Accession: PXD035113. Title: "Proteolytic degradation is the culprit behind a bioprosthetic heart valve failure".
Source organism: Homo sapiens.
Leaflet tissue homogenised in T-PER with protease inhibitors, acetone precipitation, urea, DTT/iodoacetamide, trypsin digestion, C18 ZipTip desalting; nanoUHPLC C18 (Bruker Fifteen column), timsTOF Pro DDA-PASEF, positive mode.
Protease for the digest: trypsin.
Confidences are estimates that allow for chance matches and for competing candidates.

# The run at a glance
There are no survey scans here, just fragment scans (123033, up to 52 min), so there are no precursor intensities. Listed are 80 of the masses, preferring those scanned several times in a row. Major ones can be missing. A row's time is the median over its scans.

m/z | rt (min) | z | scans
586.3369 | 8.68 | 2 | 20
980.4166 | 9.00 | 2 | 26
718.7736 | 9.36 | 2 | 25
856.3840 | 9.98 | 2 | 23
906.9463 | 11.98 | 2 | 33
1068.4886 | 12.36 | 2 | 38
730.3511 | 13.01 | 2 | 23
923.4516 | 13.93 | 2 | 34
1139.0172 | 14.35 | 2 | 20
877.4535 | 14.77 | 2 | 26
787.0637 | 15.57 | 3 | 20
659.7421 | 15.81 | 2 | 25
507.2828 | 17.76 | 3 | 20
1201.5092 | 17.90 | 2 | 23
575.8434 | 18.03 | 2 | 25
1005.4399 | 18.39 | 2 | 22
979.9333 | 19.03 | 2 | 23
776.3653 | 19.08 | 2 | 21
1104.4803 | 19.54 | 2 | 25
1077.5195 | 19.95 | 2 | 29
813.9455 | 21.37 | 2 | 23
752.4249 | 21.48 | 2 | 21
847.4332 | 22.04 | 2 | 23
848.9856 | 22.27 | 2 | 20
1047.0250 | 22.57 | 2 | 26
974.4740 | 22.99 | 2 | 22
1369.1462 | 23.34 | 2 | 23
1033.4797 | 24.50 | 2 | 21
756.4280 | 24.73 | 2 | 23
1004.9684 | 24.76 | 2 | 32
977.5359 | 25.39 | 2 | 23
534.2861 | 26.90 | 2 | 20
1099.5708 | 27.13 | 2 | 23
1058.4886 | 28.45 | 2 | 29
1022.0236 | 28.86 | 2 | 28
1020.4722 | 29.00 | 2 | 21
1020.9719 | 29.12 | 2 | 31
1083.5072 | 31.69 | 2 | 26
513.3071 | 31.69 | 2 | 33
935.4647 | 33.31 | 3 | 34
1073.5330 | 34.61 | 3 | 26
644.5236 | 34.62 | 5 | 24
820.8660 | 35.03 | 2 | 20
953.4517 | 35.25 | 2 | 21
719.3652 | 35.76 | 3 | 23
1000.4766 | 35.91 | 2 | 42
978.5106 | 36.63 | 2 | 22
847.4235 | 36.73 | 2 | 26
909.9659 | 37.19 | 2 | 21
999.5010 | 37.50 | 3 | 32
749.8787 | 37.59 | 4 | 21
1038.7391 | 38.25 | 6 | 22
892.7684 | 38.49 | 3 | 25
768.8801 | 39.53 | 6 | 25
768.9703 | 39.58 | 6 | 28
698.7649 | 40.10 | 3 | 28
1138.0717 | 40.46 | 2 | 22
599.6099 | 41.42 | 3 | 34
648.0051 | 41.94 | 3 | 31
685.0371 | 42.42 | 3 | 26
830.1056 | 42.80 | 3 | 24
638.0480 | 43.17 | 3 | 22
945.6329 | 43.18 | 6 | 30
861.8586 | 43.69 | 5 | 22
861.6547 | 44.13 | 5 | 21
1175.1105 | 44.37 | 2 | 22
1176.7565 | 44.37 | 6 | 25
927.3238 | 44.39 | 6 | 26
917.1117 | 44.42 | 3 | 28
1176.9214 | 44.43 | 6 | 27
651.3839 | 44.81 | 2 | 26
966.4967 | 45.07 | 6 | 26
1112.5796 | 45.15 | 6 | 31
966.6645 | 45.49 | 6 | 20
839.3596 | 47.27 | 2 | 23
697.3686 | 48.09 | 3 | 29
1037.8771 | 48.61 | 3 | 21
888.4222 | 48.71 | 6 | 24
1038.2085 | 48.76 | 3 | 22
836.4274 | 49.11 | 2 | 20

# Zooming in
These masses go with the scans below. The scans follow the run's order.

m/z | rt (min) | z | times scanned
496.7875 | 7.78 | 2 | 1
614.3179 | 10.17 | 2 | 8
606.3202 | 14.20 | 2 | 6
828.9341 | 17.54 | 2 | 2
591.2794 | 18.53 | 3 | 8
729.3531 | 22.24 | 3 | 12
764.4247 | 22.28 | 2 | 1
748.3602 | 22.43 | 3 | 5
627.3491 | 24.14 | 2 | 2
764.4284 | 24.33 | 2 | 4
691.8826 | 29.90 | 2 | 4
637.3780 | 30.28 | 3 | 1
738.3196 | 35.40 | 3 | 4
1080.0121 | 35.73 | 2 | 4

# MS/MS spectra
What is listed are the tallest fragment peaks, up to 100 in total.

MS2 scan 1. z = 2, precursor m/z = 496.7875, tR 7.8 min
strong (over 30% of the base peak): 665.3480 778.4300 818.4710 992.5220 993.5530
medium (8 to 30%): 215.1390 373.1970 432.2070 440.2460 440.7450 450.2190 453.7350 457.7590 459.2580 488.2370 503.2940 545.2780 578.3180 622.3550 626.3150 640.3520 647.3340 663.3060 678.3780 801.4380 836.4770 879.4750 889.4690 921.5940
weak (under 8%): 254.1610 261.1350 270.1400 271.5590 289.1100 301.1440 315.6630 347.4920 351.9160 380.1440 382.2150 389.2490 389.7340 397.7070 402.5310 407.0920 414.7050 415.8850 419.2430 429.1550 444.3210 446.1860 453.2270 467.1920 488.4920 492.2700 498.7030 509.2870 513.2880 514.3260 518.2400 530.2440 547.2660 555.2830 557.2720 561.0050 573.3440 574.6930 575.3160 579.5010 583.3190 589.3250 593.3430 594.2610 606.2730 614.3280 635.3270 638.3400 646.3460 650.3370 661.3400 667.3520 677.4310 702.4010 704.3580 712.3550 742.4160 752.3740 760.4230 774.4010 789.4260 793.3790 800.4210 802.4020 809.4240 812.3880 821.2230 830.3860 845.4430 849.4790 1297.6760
Possible peptides:
- LTISKDTSK, 99%
Peak labels:
b2	215.1390
y4-H2O	432.2070
y8²⁺	440.2460
y4	450.2190
y5	578.3180
y6-H2O	647.3340
y6	665.3480
y7-H2O	760.4230
y7	778.4300
y8	879.4750

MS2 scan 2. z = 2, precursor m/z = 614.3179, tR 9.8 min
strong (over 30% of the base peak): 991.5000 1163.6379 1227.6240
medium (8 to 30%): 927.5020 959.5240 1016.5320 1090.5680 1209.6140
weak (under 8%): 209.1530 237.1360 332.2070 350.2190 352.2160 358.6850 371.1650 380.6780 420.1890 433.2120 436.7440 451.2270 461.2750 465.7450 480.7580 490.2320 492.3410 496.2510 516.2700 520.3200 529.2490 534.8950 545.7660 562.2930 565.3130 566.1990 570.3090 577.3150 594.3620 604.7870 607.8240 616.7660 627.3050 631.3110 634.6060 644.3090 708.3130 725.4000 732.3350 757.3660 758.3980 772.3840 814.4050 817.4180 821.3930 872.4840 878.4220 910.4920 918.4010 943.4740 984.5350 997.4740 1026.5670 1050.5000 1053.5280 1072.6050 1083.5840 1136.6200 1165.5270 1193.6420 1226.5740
Possible peptides:
- HVIGLQM(ox)GSNR, 99%
Peak labels:
b2	237.1360
b3-H2O	332.2070
b3	350.2190
y4	433.2120
y9²⁺	496.2510
b5	520.3200
y6-CH4SO	644.3090
y6	708.3130
y7	821.3930
y8	878.4220
y9-CH4SO	927.5020
y9	991.5000
y10-CH4SO	1026.5670
b10	1053.5280
y10	1090.5680
p	1227.6240

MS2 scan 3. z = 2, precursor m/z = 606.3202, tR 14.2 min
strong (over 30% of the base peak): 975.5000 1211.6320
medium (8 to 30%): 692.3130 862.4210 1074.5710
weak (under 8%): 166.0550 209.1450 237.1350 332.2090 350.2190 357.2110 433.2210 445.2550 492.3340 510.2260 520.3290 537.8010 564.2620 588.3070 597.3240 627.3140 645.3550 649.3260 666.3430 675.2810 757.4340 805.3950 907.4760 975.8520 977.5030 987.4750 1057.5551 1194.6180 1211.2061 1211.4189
Compared with scan 2, this peptide measures about 16.00 Da lighter. Shared peaks include that scan's b2, b3, b5 and y4. Shifted by that mass: that scan's y6 to 692.3130, y7 to 805.3950, y8 to 862.4210, y9 to 975.5000, y10 to 1074.5710.
Possible peptides:
- HVIGLQMGSNR, 99%
Peak labels:
b2	237.1350
b3-H2O	332.2090
b3	350.2190
y4	433.2210
b5	520.3290
y5	564.2620
p-H2O²⁺	597.3240
y6-NH3	675.2810
y6	692.3130
y7	805.3950
y8	862.4210
y9	975.5000
y10-NH3	1057.5551
y10	1074.5710
p	1211.6320

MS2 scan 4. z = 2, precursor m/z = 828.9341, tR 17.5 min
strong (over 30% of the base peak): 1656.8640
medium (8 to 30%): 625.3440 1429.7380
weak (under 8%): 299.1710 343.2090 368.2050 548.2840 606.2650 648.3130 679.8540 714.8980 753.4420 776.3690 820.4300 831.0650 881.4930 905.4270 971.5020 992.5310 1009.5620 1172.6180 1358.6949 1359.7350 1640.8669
Possible peptides:
- NLAWYQQKPGQAPR, 99%
Peak labels:
b3	299.1710
y3	343.2090
internal YQQK	548.2840
internal WYQQ	606.2650
y6	625.3440
b5	648.3130
y11²⁺	679.8540
y7	753.4420
b6	776.3690
p-NH3²⁺	820.4300
y8	881.4930
y9-NH3	992.5310
y9	1009.5620
y10	1172.6180
y11	1358.6949
y12	1429.7380
p	1656.8640

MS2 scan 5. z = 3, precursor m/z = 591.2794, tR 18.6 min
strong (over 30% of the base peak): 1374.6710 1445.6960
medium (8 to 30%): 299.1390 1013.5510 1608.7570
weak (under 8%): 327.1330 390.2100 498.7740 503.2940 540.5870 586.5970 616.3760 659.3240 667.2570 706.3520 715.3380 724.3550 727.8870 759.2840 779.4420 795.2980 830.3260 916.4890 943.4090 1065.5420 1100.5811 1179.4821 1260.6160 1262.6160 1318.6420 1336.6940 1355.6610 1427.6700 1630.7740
Possible peptides:
- YYAGGC(cam)SPHYILNTR, 99%
Peak labels:
a2	299.1390
b2	327.1330
y3	390.2100
y8-NH3²⁺	498.7740
y4	503.2940
y5	616.3760
y11²⁺	659.3240
b7	759.2840
y6	779.4420
y7	916.4890
y8	1013.5510
y9	1100.5811
y10	1260.6160
y12	1374.6710
y13-H2O	1427.6700
y13	1445.6960
y14	1608.7570

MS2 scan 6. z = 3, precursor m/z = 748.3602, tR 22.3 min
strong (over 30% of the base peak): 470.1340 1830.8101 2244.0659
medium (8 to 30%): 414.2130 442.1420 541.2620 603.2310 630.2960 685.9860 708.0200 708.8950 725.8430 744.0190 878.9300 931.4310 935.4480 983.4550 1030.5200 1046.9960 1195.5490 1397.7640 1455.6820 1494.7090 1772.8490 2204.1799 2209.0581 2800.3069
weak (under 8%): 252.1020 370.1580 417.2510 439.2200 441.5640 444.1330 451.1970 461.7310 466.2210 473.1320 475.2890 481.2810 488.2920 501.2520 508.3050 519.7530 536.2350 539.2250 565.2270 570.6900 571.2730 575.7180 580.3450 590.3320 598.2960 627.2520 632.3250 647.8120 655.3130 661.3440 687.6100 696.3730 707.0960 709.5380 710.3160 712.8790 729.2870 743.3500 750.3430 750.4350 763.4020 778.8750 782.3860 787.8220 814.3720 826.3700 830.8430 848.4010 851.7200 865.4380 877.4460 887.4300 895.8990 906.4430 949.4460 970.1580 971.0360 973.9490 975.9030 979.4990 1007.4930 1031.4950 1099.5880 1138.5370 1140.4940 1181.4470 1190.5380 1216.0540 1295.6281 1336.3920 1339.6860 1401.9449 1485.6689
Possible peptides:
- LYHSEAFTVNFGDTE(cam)EAKK, 15%
- LYHSEAFTVNFGDTEEAK(cam)K, 10%
- LYHSEAFTVNFGDTEE(cam)AKK, 5%
Peak labels (top candidate):
b3	414.2130
y7²⁺	439.2200
b8-H2O²⁺	466.2210
y4	475.2890
b4	501.2520
y9²⁺	541.2620
b5	630.2960
y11²⁺	647.8120
b11²⁺	655.3130
y5	661.3440
b7	848.4010
y16-H2O²⁺	906.4430
b8-H2O	931.4310
b8	949.4460
y10	1195.5490

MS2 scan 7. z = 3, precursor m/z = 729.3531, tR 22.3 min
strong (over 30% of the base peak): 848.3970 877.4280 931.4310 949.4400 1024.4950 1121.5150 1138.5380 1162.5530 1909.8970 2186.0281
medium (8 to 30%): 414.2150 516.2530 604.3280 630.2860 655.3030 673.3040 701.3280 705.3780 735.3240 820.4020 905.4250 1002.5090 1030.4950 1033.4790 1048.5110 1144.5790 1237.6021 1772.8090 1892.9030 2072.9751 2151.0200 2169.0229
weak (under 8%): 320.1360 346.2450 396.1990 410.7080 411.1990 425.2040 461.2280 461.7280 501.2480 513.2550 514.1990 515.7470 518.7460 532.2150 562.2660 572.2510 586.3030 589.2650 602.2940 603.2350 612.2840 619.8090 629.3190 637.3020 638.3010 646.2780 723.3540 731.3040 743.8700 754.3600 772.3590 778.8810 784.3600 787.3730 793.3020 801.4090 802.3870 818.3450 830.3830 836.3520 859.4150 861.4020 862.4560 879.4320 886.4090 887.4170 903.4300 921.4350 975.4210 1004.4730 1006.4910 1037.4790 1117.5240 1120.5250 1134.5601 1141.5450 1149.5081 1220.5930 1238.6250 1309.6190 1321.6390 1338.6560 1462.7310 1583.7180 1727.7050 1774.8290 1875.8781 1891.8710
Possible peptides:
- LYHSEAFTVNFGDTEEAKK, 99%
Peak labels:
y3	346.2450
b3-H2O	396.1990
y7²⁺	410.7080
b3	414.2150
b4	501.2480
b9-H2O²⁺	515.7470
a5	602.2940
y5	604.3280
b5-H2O	612.2840
b5	630.2860
y17³⁺	637.3020
b11²⁺	655.3030
b6	701.3280
y6	705.3780
p-H2O³⁺	723.3540
y14²⁺	778.8810
y7-H2O	802.3870
y7	820.4020
b7-H2O	830.3830
b7	848.3970
y8-H2O	859.4150
y8	877.4280
b8-H2O	931.4310
b8	949.4400
y9-H2O	1006.4910
y9	1024.4950
b9-H2O	1030.4950
b9	1048.5110
y10-H2O	1120.5250
y10-NH3	1121.5150
a10	1134.5601
y10	1138.5380
b10	1162.5530
y11-NH3	1220.5930
y11	1237.6021
b11	1309.6190
y12-NH3	1321.6390
y12	1338.6560
y16	1772.8090
y17-H2O	1891.8710
y17-NH3	1892.9030
y17	1909.8970
y18	2072.9751
p	2186.0281

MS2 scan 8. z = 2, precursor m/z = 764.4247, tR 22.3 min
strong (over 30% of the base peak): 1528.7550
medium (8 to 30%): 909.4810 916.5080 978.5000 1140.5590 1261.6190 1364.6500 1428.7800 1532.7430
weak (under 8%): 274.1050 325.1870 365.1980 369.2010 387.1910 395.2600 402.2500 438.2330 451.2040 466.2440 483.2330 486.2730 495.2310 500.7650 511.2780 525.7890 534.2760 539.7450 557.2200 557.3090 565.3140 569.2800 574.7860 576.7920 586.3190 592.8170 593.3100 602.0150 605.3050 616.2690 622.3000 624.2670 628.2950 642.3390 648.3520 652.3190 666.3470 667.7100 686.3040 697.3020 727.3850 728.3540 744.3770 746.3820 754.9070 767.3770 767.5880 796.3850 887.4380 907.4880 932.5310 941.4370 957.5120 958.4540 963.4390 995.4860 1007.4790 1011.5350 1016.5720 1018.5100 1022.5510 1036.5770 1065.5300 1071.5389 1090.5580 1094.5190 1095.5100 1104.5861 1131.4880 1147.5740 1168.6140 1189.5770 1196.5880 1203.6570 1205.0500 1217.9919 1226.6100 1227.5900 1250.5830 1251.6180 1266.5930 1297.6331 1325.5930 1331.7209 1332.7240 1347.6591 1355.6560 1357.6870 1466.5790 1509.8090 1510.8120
Possible peptides:
- VPQVSTP(ox)TLVEVSR, 35%
Peak labels:
b3	325.1870
y9-NH3²⁺	500.7650
y8	916.5080
y10	1104.5861
y11	1203.6570
y12	1331.7209
y12+i	1332.7240
y13	1428.7800

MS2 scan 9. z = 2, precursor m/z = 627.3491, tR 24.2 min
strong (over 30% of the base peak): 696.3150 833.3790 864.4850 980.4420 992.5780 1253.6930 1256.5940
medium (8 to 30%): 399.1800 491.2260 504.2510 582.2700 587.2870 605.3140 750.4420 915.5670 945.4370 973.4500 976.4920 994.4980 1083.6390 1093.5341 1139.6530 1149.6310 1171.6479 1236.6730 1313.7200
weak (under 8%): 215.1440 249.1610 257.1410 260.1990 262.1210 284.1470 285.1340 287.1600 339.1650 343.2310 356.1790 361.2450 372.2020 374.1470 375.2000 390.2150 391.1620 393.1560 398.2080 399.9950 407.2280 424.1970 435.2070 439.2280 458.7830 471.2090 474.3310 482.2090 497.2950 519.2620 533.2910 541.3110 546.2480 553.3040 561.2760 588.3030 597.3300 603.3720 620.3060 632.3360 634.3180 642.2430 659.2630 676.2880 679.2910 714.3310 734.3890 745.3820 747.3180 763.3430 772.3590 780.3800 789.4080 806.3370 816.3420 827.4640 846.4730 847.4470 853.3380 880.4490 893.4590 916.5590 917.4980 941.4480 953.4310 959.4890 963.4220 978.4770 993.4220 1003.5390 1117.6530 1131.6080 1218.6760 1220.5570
Possible peptides:
- NFKNFEITIK, 99%
Peak labels:
y2	260.1990
b2	262.1210
y3-H2O	343.2310
y3	361.2450
b3-H2O	372.2020
b3	390.2150
internal NFE	391.1620
y4	474.3310
b4	504.2510
internal KNFE	519.2620
y5	603.3720
y6	750.4420
b6-NH3	763.3430
b6	780.3800
y7-H2O	846.4730
y7-NH3	847.4470
y7	864.4850
b7	893.4590
b8-H2O	976.4920
y8	992.5780
b8	994.4980
y9	1139.6530
p	1253.6930

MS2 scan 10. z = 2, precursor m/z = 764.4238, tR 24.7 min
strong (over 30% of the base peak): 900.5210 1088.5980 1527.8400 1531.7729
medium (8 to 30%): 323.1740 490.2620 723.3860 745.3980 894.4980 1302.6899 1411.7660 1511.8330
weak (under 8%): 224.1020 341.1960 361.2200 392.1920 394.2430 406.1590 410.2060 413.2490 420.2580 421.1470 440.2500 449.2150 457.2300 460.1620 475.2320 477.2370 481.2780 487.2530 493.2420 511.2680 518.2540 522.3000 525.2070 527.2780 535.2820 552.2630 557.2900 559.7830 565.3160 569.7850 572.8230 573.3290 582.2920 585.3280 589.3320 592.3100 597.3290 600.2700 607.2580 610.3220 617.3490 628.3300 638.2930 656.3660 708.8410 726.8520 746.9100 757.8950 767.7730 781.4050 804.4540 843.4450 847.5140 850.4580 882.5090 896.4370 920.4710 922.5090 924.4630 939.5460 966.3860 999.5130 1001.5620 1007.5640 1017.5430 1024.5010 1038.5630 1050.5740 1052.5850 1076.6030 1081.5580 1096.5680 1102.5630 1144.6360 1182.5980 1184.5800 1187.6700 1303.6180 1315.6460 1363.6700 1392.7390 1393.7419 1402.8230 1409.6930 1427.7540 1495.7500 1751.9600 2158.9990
Possible peptides:
- VP(ox)QVSTPTLVEVSR, 70%
Peak labels:
b3-H2O	323.1740
y3	361.2200
b4	440.2500
y4	490.2620
b5	527.2780
y11-H2O²⁺	585.3280
y5	589.3320
b6-H2O	610.3220
b6	628.3300
y8-H2O	882.5090
y8	900.5210
y9	1001.5620
y10	1088.5980
y11	1187.6700
y13-NH3	1411.7660
p	1527.8400

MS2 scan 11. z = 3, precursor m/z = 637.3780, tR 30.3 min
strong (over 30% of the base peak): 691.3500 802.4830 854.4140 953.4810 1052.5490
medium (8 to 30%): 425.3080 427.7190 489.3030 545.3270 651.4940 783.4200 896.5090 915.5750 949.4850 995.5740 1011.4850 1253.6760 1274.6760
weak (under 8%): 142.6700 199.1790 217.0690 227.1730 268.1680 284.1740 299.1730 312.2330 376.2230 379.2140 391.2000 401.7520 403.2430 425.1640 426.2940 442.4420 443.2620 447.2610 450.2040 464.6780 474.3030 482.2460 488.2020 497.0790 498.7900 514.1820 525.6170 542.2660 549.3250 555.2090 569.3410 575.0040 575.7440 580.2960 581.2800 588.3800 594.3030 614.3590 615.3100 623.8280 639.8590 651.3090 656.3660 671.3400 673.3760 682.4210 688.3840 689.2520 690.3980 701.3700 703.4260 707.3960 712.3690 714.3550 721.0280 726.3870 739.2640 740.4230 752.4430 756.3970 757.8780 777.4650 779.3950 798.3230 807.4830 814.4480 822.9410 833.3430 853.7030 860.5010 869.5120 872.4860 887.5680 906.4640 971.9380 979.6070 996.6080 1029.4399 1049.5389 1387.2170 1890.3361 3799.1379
Possible peptides:
- GLQHLYALVLVNNKISK, 90%
Peak labels:
b3	299.1730
y7²⁺	401.7520
b5	549.3250
y6	703.4260
b6	712.3690
b7	783.4200
y7	802.4830
b8	896.5090
y8	915.5750
b9	995.5740
y9-H2O	996.6080

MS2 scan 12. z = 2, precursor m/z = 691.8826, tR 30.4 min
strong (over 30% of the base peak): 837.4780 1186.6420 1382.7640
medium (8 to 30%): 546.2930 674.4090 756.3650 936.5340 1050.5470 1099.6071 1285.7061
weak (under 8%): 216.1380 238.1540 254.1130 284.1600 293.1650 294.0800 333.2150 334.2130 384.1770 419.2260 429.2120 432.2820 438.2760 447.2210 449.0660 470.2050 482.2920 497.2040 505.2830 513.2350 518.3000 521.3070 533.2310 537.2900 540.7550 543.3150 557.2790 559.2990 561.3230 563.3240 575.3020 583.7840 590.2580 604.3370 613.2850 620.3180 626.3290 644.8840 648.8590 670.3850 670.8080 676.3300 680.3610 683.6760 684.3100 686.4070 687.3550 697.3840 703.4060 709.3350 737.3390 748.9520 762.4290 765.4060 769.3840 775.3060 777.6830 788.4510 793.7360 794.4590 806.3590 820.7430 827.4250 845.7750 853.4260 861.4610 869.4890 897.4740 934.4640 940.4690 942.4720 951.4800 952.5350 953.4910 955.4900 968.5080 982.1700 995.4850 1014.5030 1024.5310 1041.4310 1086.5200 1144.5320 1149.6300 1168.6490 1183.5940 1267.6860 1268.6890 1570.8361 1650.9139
Possible peptides:
- PVSYVYLEVVSK, 99%
Peak labels:
y2-H2O	216.1380
b3	284.1600
y3	333.2150
a4	419.2260
b4-H2O	429.2120
y4	432.2820
b4	447.2210
internal SYVY	513.2350
a5	518.3000
y5-H2O	543.3150
b5	546.2930
y5	561.3230
y6	674.4090
y7	837.4780
y8	936.5340
b8	951.4800
b9	1050.5470
y9	1099.6071
b10	1149.6300
y10	1186.6420
y11-H2O	1267.6860
y11-NH3	1268.6890
y11	1285.7061
p	1382.7640

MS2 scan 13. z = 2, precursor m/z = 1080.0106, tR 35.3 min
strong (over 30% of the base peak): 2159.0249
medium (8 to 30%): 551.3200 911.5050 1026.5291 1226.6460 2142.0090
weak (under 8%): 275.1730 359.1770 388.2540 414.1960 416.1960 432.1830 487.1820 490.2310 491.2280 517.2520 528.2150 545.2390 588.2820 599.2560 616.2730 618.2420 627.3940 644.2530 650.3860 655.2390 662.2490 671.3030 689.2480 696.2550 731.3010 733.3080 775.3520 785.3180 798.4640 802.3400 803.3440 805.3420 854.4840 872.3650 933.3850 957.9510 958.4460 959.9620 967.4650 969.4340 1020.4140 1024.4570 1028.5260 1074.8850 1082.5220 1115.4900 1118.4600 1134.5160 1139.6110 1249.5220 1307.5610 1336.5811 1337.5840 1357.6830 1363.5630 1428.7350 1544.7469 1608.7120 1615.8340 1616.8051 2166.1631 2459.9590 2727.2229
Possible peptides:
- IMNGEADAMSLDGGFVYIAGK, 99%
Peak labels:
y3	275.1730
b3	359.1770
y4	388.2540
b4	416.1960
b5-NH3	528.2150
b5	545.2390
y5	551.3200
a6	588.2820
b6-NH3	599.2560
b6	616.2730
y6	650.3860
b7	731.3010
b8-NH3	785.3180
b8	802.3400
y8	854.4840
y9	911.5050
b9	933.3850
y19²⁺	957.9510
y19²⁺+i	958.4460
b10	1020.4140
y10	1026.5291
b11-H2O	1115.4900
y11	1139.6110
y12	1226.6460
y13	1357.6830
y14	1428.7350
b16	1608.7120
p	2159.0249

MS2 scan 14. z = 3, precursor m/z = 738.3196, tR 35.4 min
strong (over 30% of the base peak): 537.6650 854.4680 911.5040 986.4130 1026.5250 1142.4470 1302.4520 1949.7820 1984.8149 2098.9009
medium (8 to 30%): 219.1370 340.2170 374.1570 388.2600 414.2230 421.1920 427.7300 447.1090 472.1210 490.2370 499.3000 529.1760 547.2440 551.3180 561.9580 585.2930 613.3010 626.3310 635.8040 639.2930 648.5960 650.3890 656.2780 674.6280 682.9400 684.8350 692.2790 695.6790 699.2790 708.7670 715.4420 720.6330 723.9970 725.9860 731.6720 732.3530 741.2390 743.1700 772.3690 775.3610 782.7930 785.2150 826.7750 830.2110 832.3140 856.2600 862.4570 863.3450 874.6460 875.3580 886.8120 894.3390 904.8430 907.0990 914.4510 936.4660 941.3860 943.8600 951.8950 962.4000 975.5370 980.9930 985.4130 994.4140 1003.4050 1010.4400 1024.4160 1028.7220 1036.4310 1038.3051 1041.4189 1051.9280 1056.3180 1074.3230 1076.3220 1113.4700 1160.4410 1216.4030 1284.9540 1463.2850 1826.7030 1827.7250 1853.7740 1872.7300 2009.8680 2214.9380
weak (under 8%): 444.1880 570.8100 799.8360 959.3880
Possible peptides:
- IMNGEADAM(ox)SLDGGFVYIAGK with a calcium ion in place of two protons (+37.947 Da) (unlocalised), 30%
- IM(ox)NGEADAMSLDGGFVYIAGK with a calcium ion in place of two protons (+37.947 Da); the site is not settled, 10%
Peak labels (top candidate):
y4	388.2600
y5	551.3180
y6	650.3890
y8	854.4680
y9	911.5040
y10	1026.5250
y20-H2O²⁺	1041.4189
b12	1302.4520
b19	2009.8680

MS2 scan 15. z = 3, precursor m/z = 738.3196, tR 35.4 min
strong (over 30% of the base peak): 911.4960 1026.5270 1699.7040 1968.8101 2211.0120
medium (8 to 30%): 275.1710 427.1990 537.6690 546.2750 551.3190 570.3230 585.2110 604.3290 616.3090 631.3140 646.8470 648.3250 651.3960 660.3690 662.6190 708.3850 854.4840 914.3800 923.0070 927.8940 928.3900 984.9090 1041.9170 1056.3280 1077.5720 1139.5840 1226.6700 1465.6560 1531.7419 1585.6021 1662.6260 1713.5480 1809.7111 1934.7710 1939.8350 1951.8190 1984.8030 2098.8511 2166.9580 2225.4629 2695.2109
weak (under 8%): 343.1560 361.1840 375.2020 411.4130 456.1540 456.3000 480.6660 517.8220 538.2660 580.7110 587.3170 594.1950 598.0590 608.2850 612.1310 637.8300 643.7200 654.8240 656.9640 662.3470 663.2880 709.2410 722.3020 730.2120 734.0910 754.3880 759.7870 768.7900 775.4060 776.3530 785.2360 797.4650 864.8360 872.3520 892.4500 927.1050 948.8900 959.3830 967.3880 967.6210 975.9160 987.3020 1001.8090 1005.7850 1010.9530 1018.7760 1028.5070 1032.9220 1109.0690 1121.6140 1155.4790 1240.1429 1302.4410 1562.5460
Possible peptides:
- IMNGEADAM(ox)SLDGGFVYIAGK + a calcium ion in place of two protons (+37.947 Da) (site open), 25%
- IM(ox)NGEADAMSLDGGFVYIAGK + a calcium ion in place of two protons (+37.947 Da) (site open), 10%
Peak labels (top candidate):
y3	275.1710
internal GGFV	361.1840
y5	551.3190
y7	797.4650
y8	854.4840
y9	911.4960
y18²⁺	927.8940
y19-H2O²⁺	975.9160
y19²⁺	984.9090
y10	1026.5270
y20-NH3²⁺	1041.9170
b10-H2O	1056.3280
y11-H2O	1121.6140
b12	1302.4410
b16	1662.6260
y19-NH3	1951.8190
y19	1968.8101

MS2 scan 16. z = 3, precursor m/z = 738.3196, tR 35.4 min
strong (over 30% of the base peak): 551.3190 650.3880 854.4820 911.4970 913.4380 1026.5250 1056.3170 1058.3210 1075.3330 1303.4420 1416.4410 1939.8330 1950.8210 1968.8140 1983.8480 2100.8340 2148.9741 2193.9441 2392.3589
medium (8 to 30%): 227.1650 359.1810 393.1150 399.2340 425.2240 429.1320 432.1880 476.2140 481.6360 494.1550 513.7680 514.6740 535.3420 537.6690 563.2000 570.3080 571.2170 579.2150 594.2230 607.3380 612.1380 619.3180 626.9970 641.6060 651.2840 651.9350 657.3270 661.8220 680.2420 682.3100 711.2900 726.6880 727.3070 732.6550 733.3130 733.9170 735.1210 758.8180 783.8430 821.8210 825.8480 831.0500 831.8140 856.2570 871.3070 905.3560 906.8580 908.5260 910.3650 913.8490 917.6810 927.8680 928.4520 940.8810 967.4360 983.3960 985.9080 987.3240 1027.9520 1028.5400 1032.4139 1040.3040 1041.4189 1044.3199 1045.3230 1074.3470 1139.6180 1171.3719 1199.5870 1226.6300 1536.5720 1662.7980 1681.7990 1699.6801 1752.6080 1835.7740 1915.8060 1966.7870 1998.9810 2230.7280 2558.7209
Against scan 13, this peptide measures about 53.93 Da heavier. Shared peaks include scan 13's b3, y5, y6, y8, y9, y10, y11 and y12. Shifted by that mass: scan 13's b9 to 987.3240, b10 to 1074.3470.
Possible peptides:
- IMNGEADAM(ox)SLDGGFVYIAGK with a calcium ion in place of two protons (+37.947 Da); the site is not settled, 65%
- IM(ox)NGEADAMSLDGGFVYIAGK and a calcium ion in place of two protons (+37.947 Da), position not fixed by the fragments, 25%
Peak labels (top candidate):
b3	359.1810
y7²⁺	399.2340
y10²⁺	513.7680
y5	551.3190
y11²⁺	570.3080
y6	650.3880
p-NH3³⁺	732.6550
y8	854.4820
y9	911.4970
b9	987.3240
y10	1026.5250
y20-H2O²⁺	1041.4189
b10	1074.3470
y11	1139.6180
y12	1226.6300
y19-H2O	1950.8210
y19	1968.8140

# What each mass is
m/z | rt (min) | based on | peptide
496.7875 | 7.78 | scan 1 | LTISKDTSK
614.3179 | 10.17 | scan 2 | HVIGLQM(ox)GSNR
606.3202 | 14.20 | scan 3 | HVIGLQMGSNR
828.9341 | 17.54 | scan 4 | NLAWYQQKPGQAPR
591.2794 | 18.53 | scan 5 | YYAGGC(cam)SPHYILNTR
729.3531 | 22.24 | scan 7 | LYHSEAFTVNFGDTEEAKK
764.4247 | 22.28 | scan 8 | VPQVSTP(ox)TLVEVSR (only a guess)
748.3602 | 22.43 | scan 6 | LYHSEAFTVNFGDTE(cam)EAKK (only a guess)
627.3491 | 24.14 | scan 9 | NFKNFEITIK
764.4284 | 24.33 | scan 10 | VP(ox)QVSTPTLVEVSR (uncertain)
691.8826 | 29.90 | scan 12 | PVSYVYLEVVSK
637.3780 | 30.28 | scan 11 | GLQHLYALVLVNNKISK
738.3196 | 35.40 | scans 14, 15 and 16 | IMNGEADAM(ox)SLDGGFVYIAGK, carrying a calcium ion in place of two protons (+37.947 Da) at an undetermined site (site uncertain)
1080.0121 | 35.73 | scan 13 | IMNGEADAMSLDGGFVYIAGK